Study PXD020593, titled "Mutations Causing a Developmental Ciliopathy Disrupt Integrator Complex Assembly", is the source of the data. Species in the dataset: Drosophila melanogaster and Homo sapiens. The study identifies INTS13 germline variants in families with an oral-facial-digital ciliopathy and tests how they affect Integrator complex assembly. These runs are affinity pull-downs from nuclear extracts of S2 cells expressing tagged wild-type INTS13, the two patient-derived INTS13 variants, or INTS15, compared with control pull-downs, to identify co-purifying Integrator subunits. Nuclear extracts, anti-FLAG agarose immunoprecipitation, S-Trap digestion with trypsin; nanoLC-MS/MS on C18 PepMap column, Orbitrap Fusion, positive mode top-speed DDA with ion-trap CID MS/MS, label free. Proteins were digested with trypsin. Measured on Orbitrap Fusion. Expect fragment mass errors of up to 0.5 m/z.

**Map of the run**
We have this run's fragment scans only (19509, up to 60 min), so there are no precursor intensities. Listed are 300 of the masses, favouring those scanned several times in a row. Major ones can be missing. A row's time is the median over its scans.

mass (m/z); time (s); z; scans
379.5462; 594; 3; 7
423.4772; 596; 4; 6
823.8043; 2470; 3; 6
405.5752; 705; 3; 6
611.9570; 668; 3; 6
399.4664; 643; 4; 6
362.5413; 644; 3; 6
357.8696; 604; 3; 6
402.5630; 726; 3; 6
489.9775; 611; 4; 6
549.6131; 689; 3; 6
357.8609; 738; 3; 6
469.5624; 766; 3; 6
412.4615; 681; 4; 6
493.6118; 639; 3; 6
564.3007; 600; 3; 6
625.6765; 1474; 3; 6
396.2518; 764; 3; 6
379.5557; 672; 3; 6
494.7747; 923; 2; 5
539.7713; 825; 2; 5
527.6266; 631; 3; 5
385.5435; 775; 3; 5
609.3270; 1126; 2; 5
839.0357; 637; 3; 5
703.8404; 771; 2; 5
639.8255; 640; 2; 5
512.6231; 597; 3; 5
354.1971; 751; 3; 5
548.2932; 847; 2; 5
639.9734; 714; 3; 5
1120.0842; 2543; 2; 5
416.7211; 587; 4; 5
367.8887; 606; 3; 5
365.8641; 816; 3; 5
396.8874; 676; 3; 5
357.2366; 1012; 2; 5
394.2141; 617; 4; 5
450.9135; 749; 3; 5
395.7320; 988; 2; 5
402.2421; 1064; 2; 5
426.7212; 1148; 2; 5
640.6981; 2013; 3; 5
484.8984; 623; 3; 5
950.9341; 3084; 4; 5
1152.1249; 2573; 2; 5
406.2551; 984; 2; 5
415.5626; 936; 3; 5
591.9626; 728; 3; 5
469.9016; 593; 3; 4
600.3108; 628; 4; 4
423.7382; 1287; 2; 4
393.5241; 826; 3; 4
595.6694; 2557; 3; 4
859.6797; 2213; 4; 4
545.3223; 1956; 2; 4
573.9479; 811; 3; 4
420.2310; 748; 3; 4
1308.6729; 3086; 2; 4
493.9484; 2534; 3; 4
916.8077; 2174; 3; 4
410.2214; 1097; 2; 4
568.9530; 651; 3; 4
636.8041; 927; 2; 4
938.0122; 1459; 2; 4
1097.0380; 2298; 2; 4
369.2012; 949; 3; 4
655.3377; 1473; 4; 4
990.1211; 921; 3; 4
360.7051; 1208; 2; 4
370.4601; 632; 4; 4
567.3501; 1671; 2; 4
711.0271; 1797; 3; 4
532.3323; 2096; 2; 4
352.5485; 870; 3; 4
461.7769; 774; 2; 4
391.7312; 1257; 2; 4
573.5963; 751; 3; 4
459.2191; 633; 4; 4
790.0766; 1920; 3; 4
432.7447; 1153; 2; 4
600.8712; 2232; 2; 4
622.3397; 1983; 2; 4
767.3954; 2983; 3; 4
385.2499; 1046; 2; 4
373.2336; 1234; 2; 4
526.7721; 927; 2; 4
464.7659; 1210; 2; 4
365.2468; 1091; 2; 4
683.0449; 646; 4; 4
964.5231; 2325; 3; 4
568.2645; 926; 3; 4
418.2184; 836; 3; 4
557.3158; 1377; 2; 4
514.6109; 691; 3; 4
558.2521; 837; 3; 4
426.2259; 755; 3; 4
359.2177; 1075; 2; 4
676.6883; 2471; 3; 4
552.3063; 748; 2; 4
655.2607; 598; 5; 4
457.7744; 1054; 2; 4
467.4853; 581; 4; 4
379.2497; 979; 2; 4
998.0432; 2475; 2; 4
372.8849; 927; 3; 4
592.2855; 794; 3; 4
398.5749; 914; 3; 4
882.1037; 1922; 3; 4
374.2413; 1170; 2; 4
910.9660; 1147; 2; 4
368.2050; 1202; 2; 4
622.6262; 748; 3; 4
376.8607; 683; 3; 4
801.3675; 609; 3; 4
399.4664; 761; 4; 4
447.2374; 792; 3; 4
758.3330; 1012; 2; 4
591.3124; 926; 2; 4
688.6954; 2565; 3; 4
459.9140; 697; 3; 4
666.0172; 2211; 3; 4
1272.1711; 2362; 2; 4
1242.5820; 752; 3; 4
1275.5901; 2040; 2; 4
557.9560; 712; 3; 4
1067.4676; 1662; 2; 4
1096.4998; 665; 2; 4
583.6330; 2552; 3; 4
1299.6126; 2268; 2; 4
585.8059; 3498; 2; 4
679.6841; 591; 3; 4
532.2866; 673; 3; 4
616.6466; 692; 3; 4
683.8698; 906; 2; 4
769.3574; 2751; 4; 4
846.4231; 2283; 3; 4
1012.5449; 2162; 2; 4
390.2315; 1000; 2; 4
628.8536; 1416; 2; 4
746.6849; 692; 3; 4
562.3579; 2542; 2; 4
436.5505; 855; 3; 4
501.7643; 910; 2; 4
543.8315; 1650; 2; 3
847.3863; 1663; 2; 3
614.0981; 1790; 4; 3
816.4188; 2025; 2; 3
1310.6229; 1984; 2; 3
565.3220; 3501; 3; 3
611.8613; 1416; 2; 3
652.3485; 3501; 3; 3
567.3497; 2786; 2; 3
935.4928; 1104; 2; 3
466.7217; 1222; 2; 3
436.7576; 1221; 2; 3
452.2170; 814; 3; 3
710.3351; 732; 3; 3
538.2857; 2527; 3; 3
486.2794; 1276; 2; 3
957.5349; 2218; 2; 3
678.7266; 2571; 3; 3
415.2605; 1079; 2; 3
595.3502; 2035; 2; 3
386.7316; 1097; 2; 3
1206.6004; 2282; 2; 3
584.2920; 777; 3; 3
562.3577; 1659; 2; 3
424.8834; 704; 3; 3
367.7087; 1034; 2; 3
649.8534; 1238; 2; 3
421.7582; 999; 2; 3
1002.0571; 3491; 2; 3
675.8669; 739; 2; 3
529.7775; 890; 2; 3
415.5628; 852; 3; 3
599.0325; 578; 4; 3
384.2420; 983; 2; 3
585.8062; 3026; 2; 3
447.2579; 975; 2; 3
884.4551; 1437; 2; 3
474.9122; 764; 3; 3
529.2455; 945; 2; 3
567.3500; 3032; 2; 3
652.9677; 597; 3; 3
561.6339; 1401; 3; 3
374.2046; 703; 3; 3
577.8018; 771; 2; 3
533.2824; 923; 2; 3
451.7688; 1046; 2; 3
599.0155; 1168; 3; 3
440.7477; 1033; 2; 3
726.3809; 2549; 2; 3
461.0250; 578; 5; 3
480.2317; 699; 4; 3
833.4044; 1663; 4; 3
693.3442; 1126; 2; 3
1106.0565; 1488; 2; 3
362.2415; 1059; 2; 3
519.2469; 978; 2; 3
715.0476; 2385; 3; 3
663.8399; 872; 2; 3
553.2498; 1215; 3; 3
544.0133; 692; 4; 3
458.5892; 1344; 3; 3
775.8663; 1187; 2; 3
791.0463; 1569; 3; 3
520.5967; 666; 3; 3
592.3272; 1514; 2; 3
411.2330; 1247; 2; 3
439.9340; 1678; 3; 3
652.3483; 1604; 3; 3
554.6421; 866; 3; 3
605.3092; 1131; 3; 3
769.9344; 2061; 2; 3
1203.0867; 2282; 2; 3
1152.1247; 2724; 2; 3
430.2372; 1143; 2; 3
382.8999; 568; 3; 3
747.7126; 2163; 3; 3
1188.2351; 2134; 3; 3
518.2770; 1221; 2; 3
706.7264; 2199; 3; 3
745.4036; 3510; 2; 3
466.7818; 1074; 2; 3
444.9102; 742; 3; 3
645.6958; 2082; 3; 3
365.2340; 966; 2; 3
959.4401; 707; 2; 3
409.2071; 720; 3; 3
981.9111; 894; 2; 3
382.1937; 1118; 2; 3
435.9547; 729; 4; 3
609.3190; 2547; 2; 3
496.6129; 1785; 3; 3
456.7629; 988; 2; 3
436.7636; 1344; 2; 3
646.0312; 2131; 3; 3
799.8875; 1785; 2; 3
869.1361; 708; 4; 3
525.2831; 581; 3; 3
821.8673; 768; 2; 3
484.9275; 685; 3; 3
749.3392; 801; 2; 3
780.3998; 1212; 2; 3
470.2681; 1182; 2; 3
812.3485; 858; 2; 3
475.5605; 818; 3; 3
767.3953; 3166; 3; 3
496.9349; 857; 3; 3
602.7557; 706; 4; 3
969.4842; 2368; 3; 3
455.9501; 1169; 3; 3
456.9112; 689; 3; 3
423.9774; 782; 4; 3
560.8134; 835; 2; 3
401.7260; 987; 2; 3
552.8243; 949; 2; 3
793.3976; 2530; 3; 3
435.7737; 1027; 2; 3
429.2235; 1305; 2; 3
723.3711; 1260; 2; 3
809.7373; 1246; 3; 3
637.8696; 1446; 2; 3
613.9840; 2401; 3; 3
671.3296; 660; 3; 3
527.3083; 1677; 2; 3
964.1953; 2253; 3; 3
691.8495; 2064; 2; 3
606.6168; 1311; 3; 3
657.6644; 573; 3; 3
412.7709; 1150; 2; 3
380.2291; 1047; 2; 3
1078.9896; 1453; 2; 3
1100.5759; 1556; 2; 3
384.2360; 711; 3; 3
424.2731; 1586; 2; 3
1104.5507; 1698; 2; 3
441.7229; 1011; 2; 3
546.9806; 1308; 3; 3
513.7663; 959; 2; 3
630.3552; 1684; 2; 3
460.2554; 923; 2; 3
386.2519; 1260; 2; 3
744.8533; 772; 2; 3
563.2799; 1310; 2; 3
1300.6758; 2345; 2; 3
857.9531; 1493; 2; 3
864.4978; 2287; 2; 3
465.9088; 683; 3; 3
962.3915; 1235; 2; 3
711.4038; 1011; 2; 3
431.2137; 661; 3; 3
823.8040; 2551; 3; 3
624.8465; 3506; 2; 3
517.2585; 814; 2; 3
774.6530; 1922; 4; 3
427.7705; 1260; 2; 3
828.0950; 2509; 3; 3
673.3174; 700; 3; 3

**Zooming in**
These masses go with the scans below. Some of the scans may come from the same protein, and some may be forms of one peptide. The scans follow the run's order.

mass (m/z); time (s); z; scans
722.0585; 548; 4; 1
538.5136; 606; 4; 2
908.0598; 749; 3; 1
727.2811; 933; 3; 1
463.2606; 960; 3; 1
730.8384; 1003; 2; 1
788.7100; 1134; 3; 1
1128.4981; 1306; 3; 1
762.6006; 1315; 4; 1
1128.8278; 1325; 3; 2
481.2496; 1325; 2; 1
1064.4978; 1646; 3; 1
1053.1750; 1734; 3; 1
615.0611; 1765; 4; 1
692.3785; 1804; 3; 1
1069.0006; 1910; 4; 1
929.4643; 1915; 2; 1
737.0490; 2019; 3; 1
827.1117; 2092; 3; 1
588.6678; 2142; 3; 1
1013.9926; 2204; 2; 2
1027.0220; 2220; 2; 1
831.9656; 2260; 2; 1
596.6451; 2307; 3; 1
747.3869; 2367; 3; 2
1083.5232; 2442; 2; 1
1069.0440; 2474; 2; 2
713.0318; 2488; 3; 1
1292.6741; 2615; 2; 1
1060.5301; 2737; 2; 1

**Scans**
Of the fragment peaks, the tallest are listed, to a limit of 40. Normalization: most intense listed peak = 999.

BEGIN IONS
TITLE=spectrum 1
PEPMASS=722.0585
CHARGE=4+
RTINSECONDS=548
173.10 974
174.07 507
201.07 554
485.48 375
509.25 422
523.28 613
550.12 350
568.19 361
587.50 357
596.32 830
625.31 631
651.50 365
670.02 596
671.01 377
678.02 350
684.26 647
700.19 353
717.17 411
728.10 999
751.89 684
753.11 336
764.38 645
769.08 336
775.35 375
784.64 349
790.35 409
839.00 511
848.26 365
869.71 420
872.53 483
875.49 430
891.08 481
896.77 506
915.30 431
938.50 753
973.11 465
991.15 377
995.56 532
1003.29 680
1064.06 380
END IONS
What each peak is: nothing assigned
Peptide: unassigned

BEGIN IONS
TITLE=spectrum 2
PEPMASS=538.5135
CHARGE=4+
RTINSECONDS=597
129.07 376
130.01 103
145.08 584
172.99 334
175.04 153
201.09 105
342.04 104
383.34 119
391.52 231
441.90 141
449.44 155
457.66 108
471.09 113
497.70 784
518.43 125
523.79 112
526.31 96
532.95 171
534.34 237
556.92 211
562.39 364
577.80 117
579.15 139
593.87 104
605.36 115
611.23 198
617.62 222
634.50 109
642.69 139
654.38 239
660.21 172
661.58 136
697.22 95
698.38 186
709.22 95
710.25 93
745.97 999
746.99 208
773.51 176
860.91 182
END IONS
What each peak is: 175.04 (y1); 654.38 (y5); 449.44 (y7^2); 562.39 (y9^2); 697.22 (y12^2); 745.97 (y13^2); 497.70 (y13^3); 860.91 (y15^2); 172.99 (b2); 145.08 (a2)
Peptide: TAEETEPAAKPEDQPPERR
Estimated probability: 99%

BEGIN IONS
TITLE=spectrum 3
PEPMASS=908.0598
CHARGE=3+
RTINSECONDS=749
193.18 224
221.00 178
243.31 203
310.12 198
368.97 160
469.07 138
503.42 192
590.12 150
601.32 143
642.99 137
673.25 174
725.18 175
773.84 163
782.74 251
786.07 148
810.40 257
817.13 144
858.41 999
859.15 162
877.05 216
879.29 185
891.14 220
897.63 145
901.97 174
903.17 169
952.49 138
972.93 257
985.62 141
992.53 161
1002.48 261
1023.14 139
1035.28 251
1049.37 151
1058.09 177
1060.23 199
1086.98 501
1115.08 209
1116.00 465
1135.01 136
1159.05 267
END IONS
What each peak is: 858.41 (y16^2); 972.93 (y20^2); 1086.98 (y24^2); 725.18 (y24^3); 1159.05 (y26^2); 221.00 (b2); 193.18 (a2)
Peptide: GYAGGSGGGGGGGGGGGGGGGQQNWMQNNRR
Estimated probability: 90%

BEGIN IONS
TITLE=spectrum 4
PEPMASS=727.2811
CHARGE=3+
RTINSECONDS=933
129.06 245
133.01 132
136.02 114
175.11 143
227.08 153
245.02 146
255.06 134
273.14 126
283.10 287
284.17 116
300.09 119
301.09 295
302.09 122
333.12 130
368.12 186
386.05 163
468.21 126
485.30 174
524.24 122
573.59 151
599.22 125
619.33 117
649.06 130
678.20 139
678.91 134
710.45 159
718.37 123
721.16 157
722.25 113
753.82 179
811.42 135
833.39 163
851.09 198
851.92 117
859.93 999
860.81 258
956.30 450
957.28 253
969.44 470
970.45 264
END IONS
What each peak is: 175.11 (y1); 333.12 (y3); 599.22 (y5); 300.09 (y5^2); 956.30 (y8); 710.45 (y12^2); 753.82 (y13^2); 811.42 (y14^2); 245.02 (b2); 227.08 (b2-18); 859.93 (y15^2 or b15^2); 136.02 (Y immonium); 957.28 (y8 13C)
Peptide: EDGC[Carbamidomethyl]PDSGEYNPMEHEGTR
Estimated probability: 99%

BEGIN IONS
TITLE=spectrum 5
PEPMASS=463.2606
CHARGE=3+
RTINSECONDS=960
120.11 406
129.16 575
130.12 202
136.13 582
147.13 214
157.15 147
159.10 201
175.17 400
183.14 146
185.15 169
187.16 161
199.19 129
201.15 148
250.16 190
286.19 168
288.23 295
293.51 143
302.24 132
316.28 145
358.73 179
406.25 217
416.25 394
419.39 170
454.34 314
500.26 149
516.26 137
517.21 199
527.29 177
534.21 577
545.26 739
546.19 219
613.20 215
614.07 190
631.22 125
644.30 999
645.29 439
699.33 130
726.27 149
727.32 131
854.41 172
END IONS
What each peak is: 175.17 (y1); 416.25 (y3); 545.26 (y4); 644.30 (y5); 854.41 (y7); 406.25 (b3); 534.21 (b4); 631.22 (b5); 316.28 (b5^2); 157.15 (y1-18); 527.29 (y4-18); 516.26 (b4-18); 517.21 (b4-17); 250.16 (a2); 136.13 (Y immonium); 546.19 (y4 13C); 645.29 (y5 13C)
Peptide: NYKQPLVELQR
Estimated probability: 99%

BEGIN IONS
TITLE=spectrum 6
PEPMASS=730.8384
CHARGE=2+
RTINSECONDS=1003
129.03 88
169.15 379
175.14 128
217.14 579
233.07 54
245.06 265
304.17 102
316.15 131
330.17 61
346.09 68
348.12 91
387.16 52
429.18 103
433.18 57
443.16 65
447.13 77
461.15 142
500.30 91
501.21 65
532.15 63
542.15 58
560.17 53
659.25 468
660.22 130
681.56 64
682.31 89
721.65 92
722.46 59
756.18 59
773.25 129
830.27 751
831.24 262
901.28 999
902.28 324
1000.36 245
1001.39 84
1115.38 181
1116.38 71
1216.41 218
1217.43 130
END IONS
What each peak is: 175.14 (y1); 304.17 (y2); 659.25 (y5); 773.25 (y6); 387.16 (y6^2); 830.27 (y7); 901.28 (y8); 1000.36 (y9); 1115.38 (y10); 1216.41 (y11); 245.06 (b2); 346.09 (b3); 461.15 (b4); 560.17 (b5); 756.18 (y6-17); 443.16 (b4-18); 542.15 (b5-18); 217.14 (a2); 532.15 (a5); 721.65 (precursor-18^2); 660.22 (y5 13C); 831.24 (y7 13C); 902.28 (y8 13C); 1001.39 (y9 13C); 1116.38 (y10 13C); 1217.43 (y11 13C)
Peptide: LMTDVAGNPEEER
Estimated probability: 99%

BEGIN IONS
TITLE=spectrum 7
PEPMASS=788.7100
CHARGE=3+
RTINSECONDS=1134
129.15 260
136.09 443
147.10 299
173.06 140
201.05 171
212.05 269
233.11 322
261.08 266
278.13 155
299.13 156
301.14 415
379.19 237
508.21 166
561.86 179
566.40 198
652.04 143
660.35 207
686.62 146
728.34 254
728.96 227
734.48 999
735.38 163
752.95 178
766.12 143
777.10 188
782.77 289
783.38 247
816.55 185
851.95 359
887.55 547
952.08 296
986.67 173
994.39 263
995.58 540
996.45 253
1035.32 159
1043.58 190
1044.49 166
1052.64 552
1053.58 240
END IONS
What each peak is: 147.10 (y1); 278.13 (y2); 379.19 (y3); 508.21 (y4); 994.39 (y9); 566.40 (y10^2); 816.55 (y15^2); 851.95 (y16^2); 887.55 (y17^2); 952.08 (y18^2); 995.58 (y19^2); 1052.64 (y20^2); 734.48 (y21^3); 261.08 (b2); 129.15 (y1-18); 986.67 (y19-18^2); 233.11 (a2); 660.35 (y12^2 or y6-18); 782.77 (precursor-18^3); 136.09 (Y immonium)
Peptide: YPNSEAAQLATSHTQSAVETMK
Estimated probability: 99%

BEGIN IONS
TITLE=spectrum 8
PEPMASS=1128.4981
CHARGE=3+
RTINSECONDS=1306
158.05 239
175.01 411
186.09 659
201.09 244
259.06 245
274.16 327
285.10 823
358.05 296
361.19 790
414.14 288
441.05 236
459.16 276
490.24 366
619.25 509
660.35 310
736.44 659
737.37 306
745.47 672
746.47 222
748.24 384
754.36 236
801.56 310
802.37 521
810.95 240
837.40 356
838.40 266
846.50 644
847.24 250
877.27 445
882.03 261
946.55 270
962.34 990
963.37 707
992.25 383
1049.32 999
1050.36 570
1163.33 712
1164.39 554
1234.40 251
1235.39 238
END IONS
What each peak is: 175.01 (y1); 274.16 (y2); 361.19 (y3); 490.24 (y4); 619.25 (y5); 748.24 (y6); 877.27 (y7); 992.25 (y8); 1049.32 (y9); 1163.33 (y10); 1234.40 (y11); 847.24 (y15^2); 186.09 (b2); 285.10 (b3); 414.14 (b4); 962.34 (b10); 660.35 (b13^2); 754.36 (b15^2); 810.95 (b16^2); 846.50 (b17^2); 882.03 (b18^2); 946.55 (b19^2); 837.40 (b17-18^2); 158.05 (a2 or y1-17); 963.37 (b10 13C); 1050.36 (y9 13C); 1164.39 (y10 13C); 1235.39 (y11 13C)
Peptide: NAVESPHAGVPMETSLAAEEEANGDEEEESVR
Estimated probability: 99%

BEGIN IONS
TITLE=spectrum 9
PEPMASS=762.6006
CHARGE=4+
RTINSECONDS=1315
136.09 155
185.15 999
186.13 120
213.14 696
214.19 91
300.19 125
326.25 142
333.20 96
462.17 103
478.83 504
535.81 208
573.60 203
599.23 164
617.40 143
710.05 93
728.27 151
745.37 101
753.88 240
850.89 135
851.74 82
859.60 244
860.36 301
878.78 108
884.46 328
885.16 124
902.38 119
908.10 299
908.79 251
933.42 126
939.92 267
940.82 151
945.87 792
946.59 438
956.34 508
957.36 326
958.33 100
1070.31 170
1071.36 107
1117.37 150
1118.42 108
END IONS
Relative to scan 4, this peptide measures about 867.55 Da heavier. Shared peaks include scan 4's y3, y8 and y13^2.
What each peak is: 333.20 (y3); 462.17 (y4); 728.27 (y6); 956.34 (y8); 478.83 (y8^2); 1070.31 (y9); 617.40 (y10^2); 753.88 (y13^2); 860.36 (y15^2); 573.60 (y15^3); 939.92 (y16^2); 884.46 (y23^3); 945.87 (y25^3); 213.14 (b2); 326.25 (b3); 185.15 (a2); 300.19 (y5^2 or b6^2); 599.23 (y5 or b6); 850.89 (y22^3 or y15-18^2); 908.10 (b17^2 or y24^3); 136.09 (Y immonium); 957.36 (y8 13C); 1071.36 (y9 13C)
Peptide: LVLATTLREDGC[Carbamidomethyl]PDSGEYNPMEHEGTR
Estimated probability: 99%

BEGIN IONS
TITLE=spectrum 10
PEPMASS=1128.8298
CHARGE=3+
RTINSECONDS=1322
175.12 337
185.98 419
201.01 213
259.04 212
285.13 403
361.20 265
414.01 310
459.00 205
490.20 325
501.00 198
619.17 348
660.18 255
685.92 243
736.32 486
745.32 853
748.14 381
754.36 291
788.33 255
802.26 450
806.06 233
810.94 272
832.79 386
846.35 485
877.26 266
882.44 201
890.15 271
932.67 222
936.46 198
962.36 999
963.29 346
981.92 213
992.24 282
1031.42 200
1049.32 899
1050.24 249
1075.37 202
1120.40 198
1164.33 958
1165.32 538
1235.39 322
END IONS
Against scan 8, this peptide measures about 1.00 Da heavier. Shared peaks include scan 8's y1, y3, y4, y5, y6, y7, y8 and y9.
What each peak is: 175.12 (y1); 361.20 (y3); 490.20 (y4); 619.17 (y5); 748.14 (y6); 877.26 (y7); 992.24 (y8); 1049.32 (y9); 1164.33 (y10); 1235.39 (y11); 185.98 (b2); 285.13 (b3); 414.01 (b4); 501.00 (b5); 962.36 (b10); 660.18 (b13^2); 754.36 (b15^2); 810.94 (b16^2); 846.35 (b17^2); 1075.37 (b21^2); 788.33 (b8-18); 1031.42 (a11); 963.29 (b10 13C); 1050.24 (y9 13C); 1165.32 (y10 13C)
Peptide: NAVESPHAGVPMETSLAAEEEAN[Deamidated]GDEEEESVR
Estimated probability: 98%

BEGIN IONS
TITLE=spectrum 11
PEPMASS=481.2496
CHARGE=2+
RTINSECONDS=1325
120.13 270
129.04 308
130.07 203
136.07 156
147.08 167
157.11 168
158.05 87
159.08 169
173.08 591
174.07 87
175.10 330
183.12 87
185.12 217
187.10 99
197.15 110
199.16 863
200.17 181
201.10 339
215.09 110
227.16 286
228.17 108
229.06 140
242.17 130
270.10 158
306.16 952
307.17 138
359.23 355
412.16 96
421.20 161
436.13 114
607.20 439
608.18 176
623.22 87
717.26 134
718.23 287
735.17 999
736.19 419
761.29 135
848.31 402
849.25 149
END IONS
What each peak is: 175.10 (y1); 306.16 (y2); 421.20 (y3); 607.20 (y4); 735.17 (y5); 848.31 (y6); 227.16 (b2); 157.11 (y1-18); 717.26 (y5-18); 718.23 (y5-17); 199.16 (a2); 159.08 (W immonium); 608.18 (y4 13C); 736.19 (y5 13C); 849.25 (y6 13C)
Peptide: ILQWDMR
Estimated probability: 99%

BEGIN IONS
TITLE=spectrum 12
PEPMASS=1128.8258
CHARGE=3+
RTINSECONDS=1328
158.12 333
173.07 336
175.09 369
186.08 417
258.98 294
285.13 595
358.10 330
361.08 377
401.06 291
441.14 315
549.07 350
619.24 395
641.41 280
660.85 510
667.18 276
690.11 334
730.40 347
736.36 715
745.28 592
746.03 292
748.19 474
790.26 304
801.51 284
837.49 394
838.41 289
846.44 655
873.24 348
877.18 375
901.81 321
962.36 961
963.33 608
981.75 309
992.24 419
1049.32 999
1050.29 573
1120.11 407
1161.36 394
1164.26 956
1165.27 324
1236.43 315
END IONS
Same precursor as scan 10 and at about the same time. Shared peaks include scan 10's y1, y3, y5, y6, y7, y8, y9 and y10.
What each peak is: 175.09 (y1); 361.08 (y3); 619.24 (y5); 748.19 (y6); 877.18 (y7); 992.24 (y8); 1049.32 (y9); 1164.26 (y10); 186.08 (b2); 285.13 (b3); 962.36 (b10); 846.44 (b17^2); 158.12 (a2); 963.33 (b10 13C); 1050.29 (y9 13C); 1165.27 (y10 13C)
Peptide: NAVESPHAGVPMETSLAAEEEAN[Deamidated]GDEEEESVR
Estimated probability: 85%
Runners-up: something else (15%)

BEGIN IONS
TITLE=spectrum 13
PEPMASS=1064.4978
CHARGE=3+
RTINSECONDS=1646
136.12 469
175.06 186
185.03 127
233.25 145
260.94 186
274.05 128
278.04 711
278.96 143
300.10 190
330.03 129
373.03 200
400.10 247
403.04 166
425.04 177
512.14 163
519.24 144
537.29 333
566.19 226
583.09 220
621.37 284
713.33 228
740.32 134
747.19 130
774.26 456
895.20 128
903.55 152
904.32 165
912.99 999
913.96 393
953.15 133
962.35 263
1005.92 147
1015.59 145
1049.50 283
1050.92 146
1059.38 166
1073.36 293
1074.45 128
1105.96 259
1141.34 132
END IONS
What each peak is: 175.06 (y1); 774.26 (y8); 1073.36 (y11); 537.29 (y11^2); 621.37 (y13^2); 713.33 (y15^2); 912.99 (y19^2); 962.35 (y20^2); 1005.92 (y21^2); 1049.50 (y22^2); 1105.96 (y23^2); 1141.34 (y24^2); 278.04 (b2); 425.04 (b3); 512.14 (b4); 583.09 (b5); 260.94 (b2-17); 566.19 (b5-17); 1015.59 (b20-18^2); 1050.92 (b21-18^2); 136.12 (Y immonium); 1074.45 (y11 13C)
Peptide: YNFSAVDLAISSVPSNTPSPAPSDGSSGSSHR
Estimated probability: 90%

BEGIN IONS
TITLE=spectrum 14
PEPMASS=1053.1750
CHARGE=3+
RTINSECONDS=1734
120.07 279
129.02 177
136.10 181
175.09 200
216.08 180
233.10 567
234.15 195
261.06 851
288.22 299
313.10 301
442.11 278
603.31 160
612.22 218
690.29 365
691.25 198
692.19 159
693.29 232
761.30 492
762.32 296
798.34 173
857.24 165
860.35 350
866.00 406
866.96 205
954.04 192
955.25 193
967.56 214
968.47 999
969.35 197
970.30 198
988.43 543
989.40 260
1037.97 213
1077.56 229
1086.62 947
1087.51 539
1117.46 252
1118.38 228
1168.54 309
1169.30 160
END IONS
What each peak is: 175.09 (y1); 603.31 (y4); 690.29 (y5); 761.30 (y6); 860.35 (y7); 988.43 (y9); 1117.46 (y10); 866.00 (y16^2); 1037.97 (y19^2); 1086.62 (y20^2); 1168.54 (y21^2); 261.06 (b2); 1077.56 (y20-18^2); 968.47 (b8-18); 233.10 (a2); 288.22 (y2 or b5^2); 120.07 (F immonium); 136.10 (Y immonium); 691.25 (y5 13C); 762.32 (y6 13C); 989.40 (y9 13C)
Peptide: IFISNTFYPSKEPTNDGEEGAVASWELR
Estimated probability: 90%

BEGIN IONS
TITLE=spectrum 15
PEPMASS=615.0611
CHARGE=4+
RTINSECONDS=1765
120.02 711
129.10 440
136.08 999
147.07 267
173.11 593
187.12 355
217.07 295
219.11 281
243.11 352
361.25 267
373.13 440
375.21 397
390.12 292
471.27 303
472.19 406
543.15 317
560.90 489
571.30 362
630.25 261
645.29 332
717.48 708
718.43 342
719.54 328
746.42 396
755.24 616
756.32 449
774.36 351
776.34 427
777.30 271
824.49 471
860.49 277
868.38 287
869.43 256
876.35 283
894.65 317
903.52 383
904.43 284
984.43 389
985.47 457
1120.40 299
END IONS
What each peak is: 147.07 (y1); 543.15 (y4); 755.24 (y6); 868.38 (y7); 1120.40 (y9); 560.90 (y9^2); 717.48 (y12^2); 774.36 (y13^2); 824.49 (y14^2); 903.52 (y16^2); 985.47 (y17^2); 243.11 (b2); 390.12 (b3); 129.10 (y1-18); 471.27 (b4-18); 120.02 (F immonium); 136.08 (Y immonium)
Peptide: QNFVYSATLTLVHDLPDHMQK
Estimated probability: 99%

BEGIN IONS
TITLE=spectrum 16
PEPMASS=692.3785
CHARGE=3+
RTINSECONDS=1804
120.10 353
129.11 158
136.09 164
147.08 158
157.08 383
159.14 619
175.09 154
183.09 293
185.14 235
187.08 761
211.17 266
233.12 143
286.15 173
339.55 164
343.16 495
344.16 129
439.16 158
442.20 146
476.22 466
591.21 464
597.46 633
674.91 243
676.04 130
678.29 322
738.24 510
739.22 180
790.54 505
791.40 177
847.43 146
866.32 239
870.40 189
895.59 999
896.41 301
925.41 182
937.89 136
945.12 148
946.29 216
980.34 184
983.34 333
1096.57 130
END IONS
What each peak is: 147.08 (y1); 343.16 (y3); 442.20 (y4); 870.40 (y8); 790.54 (y14^2); 847.43 (y15^2); 895.59 (y16^2); 597.46 (y16^3); 945.12 (y17^2); 187.08 (b2); 286.15 (b3); 129.11 (y1-18); 159.14 (a2)
Peptide: SVVPIIDLAHC[Carbamidomethyl]GIEEVPVK
Estimated probability: 99%

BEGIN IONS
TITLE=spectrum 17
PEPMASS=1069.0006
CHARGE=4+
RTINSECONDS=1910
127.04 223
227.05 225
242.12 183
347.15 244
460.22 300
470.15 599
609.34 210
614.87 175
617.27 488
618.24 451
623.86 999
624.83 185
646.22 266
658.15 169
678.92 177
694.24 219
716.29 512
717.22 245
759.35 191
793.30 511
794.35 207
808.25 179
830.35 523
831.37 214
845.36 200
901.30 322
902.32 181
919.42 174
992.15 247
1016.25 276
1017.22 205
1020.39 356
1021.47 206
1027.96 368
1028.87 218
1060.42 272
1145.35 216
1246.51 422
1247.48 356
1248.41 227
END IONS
What each peak is: 347.15 (y3); 460.22 (y4); 646.22 (y5); 759.35 (y6); 919.42 (y7); 1020.39 (y8); 1246.51 (y10); 623.86 (y10^2); 845.36 (y14^2); 242.12 (b2); 694.24 (b6); 793.30 (b7); 794.35 (b7 13C); 1021.47 (y8 13C); 1247.48 (y10 13C)
Peptide: LQSEVHVPEGGTVYDC[Carbamidomethyl]VWYPHMNSLQPETC[Carbamidomethyl]LWLATR
Estimated probability: 90%

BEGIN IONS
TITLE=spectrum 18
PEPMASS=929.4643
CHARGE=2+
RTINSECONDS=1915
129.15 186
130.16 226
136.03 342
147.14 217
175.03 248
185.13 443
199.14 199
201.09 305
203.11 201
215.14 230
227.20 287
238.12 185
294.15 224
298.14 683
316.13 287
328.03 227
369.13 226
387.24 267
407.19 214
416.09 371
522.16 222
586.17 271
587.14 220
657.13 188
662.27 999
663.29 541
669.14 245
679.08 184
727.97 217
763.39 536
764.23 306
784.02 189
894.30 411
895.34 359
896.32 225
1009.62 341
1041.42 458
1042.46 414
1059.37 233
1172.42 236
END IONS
What each peak is: 147.14 (y1); 294.15 (y2); 407.19 (y3); 662.27 (y6); 763.39 (y7); 894.30 (y8); 1041.42 (y9); 1172.42 (y10); 203.11 (b2); 316.13 (b3); 387.24 (b4); 129.15 (y1-18); 185.13 (b2-18); 298.14 (b3-18); 369.13 (b4-18); 669.14 (b7-17); 175.03 (a2); 663.29 (y6 13C); 764.23 (y7 13C)
Peptide: TTLAANNMFMTPSALFK
Estimated probability: 99%

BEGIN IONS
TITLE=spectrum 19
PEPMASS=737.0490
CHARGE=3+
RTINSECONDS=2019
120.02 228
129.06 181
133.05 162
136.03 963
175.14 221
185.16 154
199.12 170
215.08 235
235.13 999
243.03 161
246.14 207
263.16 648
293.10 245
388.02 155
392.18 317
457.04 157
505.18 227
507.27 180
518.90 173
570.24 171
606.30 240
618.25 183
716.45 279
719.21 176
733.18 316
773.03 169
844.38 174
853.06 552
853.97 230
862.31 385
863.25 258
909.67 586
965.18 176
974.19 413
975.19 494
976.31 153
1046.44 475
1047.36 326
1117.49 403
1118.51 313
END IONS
What each peak is: 175.14 (y1); 618.25 (y5); 733.18 (y6); 862.31 (y7); 1046.44 (y9); 1117.49 (y10); 716.45 (y13^2); 773.03 (y14^2); 909.67 (y16^2); 974.19 (y17^2); 263.16 (b2); 392.18 (b3); 235.13 (a2); 505.18 (y4 or b4); 853.06 (y15^2 or b15^2); 136.03 (Y immonium); 863.25 (y7 13C); 1047.36 (y9 13C); 1118.51 (y10 13C)
Peptide: VYEIC[Carbamidomethyl]LNSLAALEDIAMKR
Estimated probability: 99%

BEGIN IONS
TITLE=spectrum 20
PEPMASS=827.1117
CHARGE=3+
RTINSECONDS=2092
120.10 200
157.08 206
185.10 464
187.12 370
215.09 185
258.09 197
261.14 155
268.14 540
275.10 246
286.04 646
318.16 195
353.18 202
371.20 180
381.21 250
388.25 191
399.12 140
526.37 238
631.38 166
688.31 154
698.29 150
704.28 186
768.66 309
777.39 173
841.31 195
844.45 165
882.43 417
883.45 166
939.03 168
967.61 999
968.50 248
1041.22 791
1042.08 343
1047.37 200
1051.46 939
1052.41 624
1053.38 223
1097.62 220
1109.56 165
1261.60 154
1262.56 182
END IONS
What each peak is: 275.10 (y2); 388.25 (y3); 704.28 (y6); 841.31 (y7); 1051.46 (y9); 526.37 (y9^2); 1261.60 (y11); 631.38 (y11^2); 688.31 (y12^2); 768.66 (y13^2); 882.43 (y15^2); 939.03 (y16^2); 967.61 (y17^2); 1041.22 (y18^2); 1097.62 (y19^2); 185.10 (b2); 286.04 (b3); 399.12 (b4); 268.14 (b3-18); 381.21 (b4-18); 698.29 (b7-18); 157.08 (a2); 258.09 (a3 or y2-17); 371.20 (y3-17 or a4); 120.10 (F immonium); 1052.41 (y9 13C)
Peptide: LATLFGLLDC[Carbamidomethyl]NPLPLHANMIQK
Estimated probability: 99%

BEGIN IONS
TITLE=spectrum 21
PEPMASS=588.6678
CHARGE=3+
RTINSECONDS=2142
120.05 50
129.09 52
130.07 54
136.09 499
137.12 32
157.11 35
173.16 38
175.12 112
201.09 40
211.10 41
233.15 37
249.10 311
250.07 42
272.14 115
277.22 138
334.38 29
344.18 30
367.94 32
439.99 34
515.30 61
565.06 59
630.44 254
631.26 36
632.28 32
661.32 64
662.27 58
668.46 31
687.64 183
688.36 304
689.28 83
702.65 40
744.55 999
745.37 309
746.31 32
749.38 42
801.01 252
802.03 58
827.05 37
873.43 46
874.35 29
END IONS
What each peak is: 175.12 (y1); 201.09 (y3^2); 661.32 (y5); 515.30 (y8^2); 565.06 (y9^2); 630.44 (y10^2); 688.36 (y11^2); 744.55 (y12^2); 801.01 (y13^2); 277.22 (b2); 157.11 (y1-18); 249.10 (a2); 120.05 (F immonium); 136.09 (Y immonium)
Peptide: YLLDMVRPDFLLLR
Estimated probability: 99%

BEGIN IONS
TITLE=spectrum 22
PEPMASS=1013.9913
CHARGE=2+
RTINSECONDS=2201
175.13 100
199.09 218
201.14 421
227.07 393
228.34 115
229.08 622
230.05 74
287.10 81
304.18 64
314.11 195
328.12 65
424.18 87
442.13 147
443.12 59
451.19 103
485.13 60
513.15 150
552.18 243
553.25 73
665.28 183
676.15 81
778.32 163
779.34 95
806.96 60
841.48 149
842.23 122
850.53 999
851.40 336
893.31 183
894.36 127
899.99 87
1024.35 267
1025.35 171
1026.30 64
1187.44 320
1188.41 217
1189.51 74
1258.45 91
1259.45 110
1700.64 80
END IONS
What each peak is: 175.13 (y1); 304.18 (y2); 451.19 (y3); 552.18 (y4); 665.28 (y5); 778.32 (y6); 893.31 (y7); 1024.35 (y8); 513.15 (y8^2); 1187.44 (y9); 1258.45 (y10); 850.53 (y14^2); 899.99 (y15^2); 229.08 (b2); 328.12 (b3); 287.10 (y2-17); 841.48 (y14-18^2); 201.14 (a2); 553.25 (y4 13C); 779.34 (y6 13C); 894.36 (y7 13C); 1025.35 (y8 13C); 1188.41 (y9 13C)
Peptide: DLVPESQAYMDLLTFER
Estimated probability: 99%

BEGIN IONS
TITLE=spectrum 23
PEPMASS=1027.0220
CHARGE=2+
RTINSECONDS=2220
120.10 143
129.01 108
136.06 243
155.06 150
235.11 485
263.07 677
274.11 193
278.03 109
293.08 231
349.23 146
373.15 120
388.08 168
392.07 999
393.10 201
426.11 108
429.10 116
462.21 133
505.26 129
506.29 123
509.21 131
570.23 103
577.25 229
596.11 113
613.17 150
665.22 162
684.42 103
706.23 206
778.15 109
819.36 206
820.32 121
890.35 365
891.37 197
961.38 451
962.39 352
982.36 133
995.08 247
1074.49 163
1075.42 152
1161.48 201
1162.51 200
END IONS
Compared with scan 19, this peptide measures about 156.10 Da lighter. Recurring here: scan 19's b2 and b3. Moved by the same mass: that scan's y5 to 462.21 (y4 here), y6 to 577.25 (y5 here), y7 to 706.23 (y6 here), y9 to 890.35 (y8 here), y10 to 961.38 (y9 here).
What each peak is: 278.03 (y2); 349.23 (y3); 462.21 (y4); 577.25 (y5); 706.23 (y6); 819.36 (y7); 890.35 (y8); 961.38 (y9); 1161.48 (y11); 263.07 (b2); 392.07 (b3); 505.26 (b4); 665.22 (b5); 778.15 (b6); 129.01 (y1-18); 235.11 (a2); 1074.49 (y10 or b9-18); 136.06 (Y immonium); 393.10 (b3 13C); 820.32 (y7 13C); 891.37 (y8 13C); 962.39 (y9 13C)
Peptide: VYEIC[Carbamidomethyl]LNSLAALEDIAMK
Estimated probability: 99%

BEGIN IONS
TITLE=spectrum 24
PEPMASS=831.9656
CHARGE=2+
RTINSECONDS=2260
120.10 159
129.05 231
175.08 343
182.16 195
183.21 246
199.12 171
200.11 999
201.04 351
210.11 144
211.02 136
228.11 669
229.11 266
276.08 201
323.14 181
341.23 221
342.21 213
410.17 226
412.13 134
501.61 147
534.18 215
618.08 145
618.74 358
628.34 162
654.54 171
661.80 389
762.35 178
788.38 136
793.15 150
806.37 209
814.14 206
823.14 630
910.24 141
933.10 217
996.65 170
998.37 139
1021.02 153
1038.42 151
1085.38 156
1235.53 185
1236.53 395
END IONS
What each peak is: 175.08 (y1); 534.18 (y4); 762.35 (y6); 1235.53 (y10); 618.74 (y10^2); 661.80 (y11^2); 228.11 (b2); 341.23 (b3); 210.11 (b2-18); 323.14 (b3-18); 410.17 (b4-18); 200.11 (a2); 823.14 (precursor-18^2); 120.10 (F immonium)
Peptide: QVLSPTQFLDFVIR
Estimated probability: 90%

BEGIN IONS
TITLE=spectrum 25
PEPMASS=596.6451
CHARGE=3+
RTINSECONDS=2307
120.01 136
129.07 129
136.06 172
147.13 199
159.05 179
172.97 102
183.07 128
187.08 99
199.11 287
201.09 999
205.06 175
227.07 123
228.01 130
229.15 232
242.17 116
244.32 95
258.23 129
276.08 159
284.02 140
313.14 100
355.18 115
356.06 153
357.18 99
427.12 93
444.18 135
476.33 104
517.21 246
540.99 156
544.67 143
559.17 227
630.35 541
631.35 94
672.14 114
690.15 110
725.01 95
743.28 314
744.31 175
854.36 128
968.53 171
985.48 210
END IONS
What each peak is: 147.13 (y1); 276.08 (y2); 517.21 (y4); 630.35 (y5); 743.28 (y6); 985.48 (y8); 229.15 (b2); 444.18 (b4); 559.17 (b5); 690.15 (b6); 129.07 (y1-18); 968.53 (y8-17); 201.09 (a2); 631.35 (y5 13C); 744.31 (y6 13C)
Peptide: DIQSDMLNQLLQLEK
Estimated probability: 99%

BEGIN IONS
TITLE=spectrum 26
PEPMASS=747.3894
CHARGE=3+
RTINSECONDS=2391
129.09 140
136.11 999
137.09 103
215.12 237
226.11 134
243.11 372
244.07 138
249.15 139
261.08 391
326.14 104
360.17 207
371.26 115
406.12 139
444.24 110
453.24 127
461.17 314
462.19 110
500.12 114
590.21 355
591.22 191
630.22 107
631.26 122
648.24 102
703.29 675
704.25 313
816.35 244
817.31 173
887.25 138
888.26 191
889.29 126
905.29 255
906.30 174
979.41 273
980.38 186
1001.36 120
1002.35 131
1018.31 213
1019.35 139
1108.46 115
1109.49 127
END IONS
What each peak is: nothing assigned
Peptide: unidentified

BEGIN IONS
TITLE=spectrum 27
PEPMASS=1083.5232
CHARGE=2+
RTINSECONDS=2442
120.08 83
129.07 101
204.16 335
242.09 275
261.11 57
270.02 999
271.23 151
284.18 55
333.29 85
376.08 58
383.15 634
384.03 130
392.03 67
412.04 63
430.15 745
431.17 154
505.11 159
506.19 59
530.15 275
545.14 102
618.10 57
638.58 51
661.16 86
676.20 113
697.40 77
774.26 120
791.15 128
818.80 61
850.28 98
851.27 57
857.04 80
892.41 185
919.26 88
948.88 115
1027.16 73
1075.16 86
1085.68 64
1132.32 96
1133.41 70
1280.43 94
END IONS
What each peak is: 204.16 (y2); 430.15 (y4); 545.14 (y5); 676.20 (y6); 791.15 (y7); 919.26 (y8); 1132.32 (y10); 818.80 (y14^2); 892.41 (y15^2); 948.88 (y16^2); 1027.16 (y18^2); 270.02 (b3); 383.15 (b4); 530.15 (b5); 774.26 (b7); 129.07 (y1-18); 412.04 (y4-18); 242.09 (a3); 120.08 (F immonium); 384.03 (b4 13C); 431.17 (y4 13C); 1133.41 (y10 13C)
Peptide: [Acetyl]-AGVLFEDIFNVKDMDPEGK
Estimated probability: 99%

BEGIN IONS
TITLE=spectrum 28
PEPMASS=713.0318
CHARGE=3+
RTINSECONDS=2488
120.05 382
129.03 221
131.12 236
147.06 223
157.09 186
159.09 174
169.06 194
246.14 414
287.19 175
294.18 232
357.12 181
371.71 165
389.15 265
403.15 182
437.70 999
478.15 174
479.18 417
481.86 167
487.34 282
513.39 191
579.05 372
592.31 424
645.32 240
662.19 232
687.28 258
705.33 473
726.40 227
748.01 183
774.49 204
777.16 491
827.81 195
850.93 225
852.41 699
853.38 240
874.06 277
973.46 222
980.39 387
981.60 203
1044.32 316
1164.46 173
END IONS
What each peak is: 147.06 (y1); 294.18 (y2); 479.18 (y4); 592.31 (y5); 705.33 (y6); 852.41 (y7); 980.39 (y8); 1164.46 (y10); 403.15 (b3); 662.19 (b5); 777.16 (b6); 389.15 (b6^2); 437.70 (b7^2); 973.46 (b8); 487.34 (b8^2); 1044.32 (b9); 579.05 (b10^2); 129.03 (y1-18); 687.28 (y6-18); 246.14 (a2); 120.05 (F immonium); 853.38 (y7 13C)
Peptide: C[Carbamidomethyl]IEC[Carbamidomethyl]VDPVALQFIINAFK
Estimated probability: 99%

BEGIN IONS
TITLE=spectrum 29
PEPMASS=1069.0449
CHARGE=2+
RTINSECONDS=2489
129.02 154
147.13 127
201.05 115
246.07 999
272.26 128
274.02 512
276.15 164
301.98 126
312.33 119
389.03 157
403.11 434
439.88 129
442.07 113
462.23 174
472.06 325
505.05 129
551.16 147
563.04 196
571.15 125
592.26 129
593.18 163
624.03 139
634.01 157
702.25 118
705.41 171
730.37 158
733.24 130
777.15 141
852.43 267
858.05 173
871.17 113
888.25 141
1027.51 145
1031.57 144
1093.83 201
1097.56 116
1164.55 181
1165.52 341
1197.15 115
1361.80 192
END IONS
Same neutral mass as scan 28, in a different charge state and at about the same time. Shared peaks include scan 28's b3, b6, y1, y5, y6, y7 and y10.
What each peak is: 147.13 (y1); 592.26 (y5); 705.41 (y6); 852.43 (y7); 1164.55 (y10); 274.02 (b2); 403.11 (b3); 563.04 (b4); 777.15 (b6); 129.02 (y1-18); 276.15 (y2-18); 462.23 (y4-17); 246.07 (a2)
Peptide: C[Carbamidomethyl]IEC[Carbamidomethyl]VDPVALQFIINAFK
Estimated probability: 99%

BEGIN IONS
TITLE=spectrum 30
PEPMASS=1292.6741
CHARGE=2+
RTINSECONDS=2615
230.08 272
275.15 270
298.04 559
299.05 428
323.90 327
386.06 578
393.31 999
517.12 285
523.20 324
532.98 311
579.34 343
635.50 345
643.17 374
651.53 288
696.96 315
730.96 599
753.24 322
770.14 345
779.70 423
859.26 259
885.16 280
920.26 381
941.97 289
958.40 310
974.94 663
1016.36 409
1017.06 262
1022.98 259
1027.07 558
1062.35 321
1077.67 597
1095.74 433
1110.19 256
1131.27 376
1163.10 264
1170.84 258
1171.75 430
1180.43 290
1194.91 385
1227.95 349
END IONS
What each peak is: nothing assigned
Peptide: no confident match

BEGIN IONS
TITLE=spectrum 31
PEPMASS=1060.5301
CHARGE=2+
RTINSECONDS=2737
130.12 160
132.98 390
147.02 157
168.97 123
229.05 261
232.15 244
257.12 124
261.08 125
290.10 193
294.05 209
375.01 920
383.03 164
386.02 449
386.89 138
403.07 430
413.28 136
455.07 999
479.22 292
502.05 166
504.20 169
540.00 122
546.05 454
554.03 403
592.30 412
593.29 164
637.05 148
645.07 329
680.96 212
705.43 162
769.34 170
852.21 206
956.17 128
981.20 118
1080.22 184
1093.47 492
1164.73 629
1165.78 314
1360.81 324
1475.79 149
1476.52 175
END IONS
Compared with scan 28, this peptide measures about 17.03 Da lighter. The peaks in common include scan 28's y1, y2, y4, y5, y6, y7 and y10. Moved by the same mass: that scan's b3 to 386.02, b5 to 645.07, b8 to 956.17.
What each peak is: 147.02 (y1); 294.05 (y2); 479.22 (y4); 592.30 (y5); 705.43 (y6); 852.21 (y7); 1093.47 (y9); 1164.73 (y10); 1360.81 (y12); 680.96 (y12^2); 1475.79 (y13); 257.12 (b2); 386.02 (b3); 546.05 (b4); 645.07 (b5); 956.17 (b8); 130.12 (y1-17); 229.05 (a2); 386.89 (b3 13C); 593.29 (y5 13C); 1165.78 (y10 13C)
Peptide: C[Pyro-carbamidomethyl]IEC[Carbamidomethyl]VDPVALQFIINAFK
Estimated probability: 75%
Runners-up: something else (25%)

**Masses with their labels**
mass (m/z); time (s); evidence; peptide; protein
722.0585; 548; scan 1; no label; -
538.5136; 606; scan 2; TAEETEPAAKPEDQPPERR; GM15464p (C7LAA5)
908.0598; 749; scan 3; GYAGGSGGGGGGGGGGGGGGGQQNWMQNNRR; GM15464p (C7LAA5)
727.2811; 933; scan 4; EDGC[Carbamidomethyl]PDSGEYNPMEHEGTR; Polr2H
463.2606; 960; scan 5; NYKQPLVELQR; WDR79
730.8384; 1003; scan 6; LMTDVAGNPEEER; Bap60
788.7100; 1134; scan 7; YPNSEAAQLATSHTQSAVETMK; ATP-dependent RNA helicase (Q6NQY9)
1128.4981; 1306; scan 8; NAVESPHAGVPMETSLAAEEEANGDEEEESVR; WDR79
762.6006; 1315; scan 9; LVLATTLREDGC[Carbamidomethyl]PDSGEYNPMEHEGTR; Polr2H
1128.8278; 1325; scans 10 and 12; NAVESPHAGVPMETSLAAEEEAN[Deamidated]GDEEEESVR; WDR79
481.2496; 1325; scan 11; ILQWDMR; WDR79
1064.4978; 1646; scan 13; YNFSAVDLAISSVPSNTPSPAPSDGSSGSSHR; CG4751
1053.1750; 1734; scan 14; IFISNTFYPSKEPTNDGEEGAVASWELR; Bap60
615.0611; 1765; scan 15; QNFVYSATLTLVHDLPDHMQK; ATP-dependent RNA helicase (Q6NQY9)
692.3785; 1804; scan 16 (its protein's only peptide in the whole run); SVVPIIDLAHC[Carbamidomethyl]GIEEVPVK; SD09582p (Q8MZG6) (rests on one peptide)
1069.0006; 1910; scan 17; LQSEVHVPEGGTVYDC[Carbamidomethyl]VWYPHMNSLQPETC[Carbamidomethyl]LWLATR; WDR79
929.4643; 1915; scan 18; TTLAANNMFMTPSALFK; CG4751
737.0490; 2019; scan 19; VYEIC[Carbamidomethyl]LNSLAALEDIAMKR; GM15464p (C7LAA5)
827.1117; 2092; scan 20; LATLFGLLDC[Carbamidomethyl]NPLPLHANMIQK; ATP-dependent RNA helicase (Q6NQY9)
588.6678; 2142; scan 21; YLLDMVRPDFLLLR; shtd
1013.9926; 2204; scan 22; DLVPESQAYMDLLTFER; Bap60
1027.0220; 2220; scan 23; VYEIC[Carbamidomethyl]LNSLAALEDIAMK; GM15464p (C7LAA5)
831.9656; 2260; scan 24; QVLSPTQFLDFVIR; shtd
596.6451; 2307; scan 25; DIQSDMLNQLLQLEK; CG4751
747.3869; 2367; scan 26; no label; -
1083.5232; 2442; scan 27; [Acetyl]-AGVLFEDIFNVKDMDPEGK; Polr2H
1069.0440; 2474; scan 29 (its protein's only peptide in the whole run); C[Carbamidomethyl]IEC[Carbamidomethyl]VDPVALQFIINAFK; pum (rests on one peptide)
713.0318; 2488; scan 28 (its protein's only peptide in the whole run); C[Carbamidomethyl]IEC[Carbamidomethyl]VDPVALQFIINAFK; pum (rests on one peptide)
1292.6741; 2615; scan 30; no label; -
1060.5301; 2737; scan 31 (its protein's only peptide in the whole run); C[Pyro-carbamidomethyl]IEC[Carbamidomethyl]VDPVALQFIINAFK (uncertain); pum, if the peptide is right (rests on one peptide)

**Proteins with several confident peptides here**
- Scans 2, 3, 19 and 23: 4 peptides of GM15464p (CG30122-RB, C7LAA5, Drosophila melanogaster). These scans cover residues 54-72, 589-607 and 827-857 of its 1095 residues.
- Scans 4, 9 and 27: 3 peptides of DNA-directed RNA polymerases I, II, and III subunit RPABC3 (Polr2H, Q9VNZ3, Drosophila melanogaster). These scans cover residues 2-20 and 58-84 of its 149 residues.
- Scans 5, 8, 10, 11, 12 and 17: 4 peptides of Telomerase Cajal body protein 1 homolog (WDR79, Q6NL34, Drosophila melanogaster). These scans cover residues 99-130, 230-265 and 408-425 of its 543 residues.
- Scans 6, 14 and 22: 3 peptides of Brahma-associated protein of 60 kDa (Bap60, Q9VYG2, Drosophila melanogaster). These scans cover residues 141-157, 186-213 and 465-477 of its 515 residues.
- Scans 7, 15 and 20: 3 peptides of ATP-dependent RNA helicase (cg9143, Q6NQY9, Drosophila melanogaster). These scans cover residues 456-476, 561-582 and 772-793 of its 813 residues.
- Scans 13, 18 and 25: 3 peptides of MPN domain-containing protein CG4751 (CG4751, Q9VKJ1, Drosophila melanogaster). These scans cover residues 1132-1146, 1244-1260 and 1320-1351 of its 1412 residues.
- Scans 21 and 24: 2 peptides of Shattered (shtd, Q9VXV3, Drosophila melanogaster). These scans cover residues 678-691 and 1467-1480 of its 2030 residues.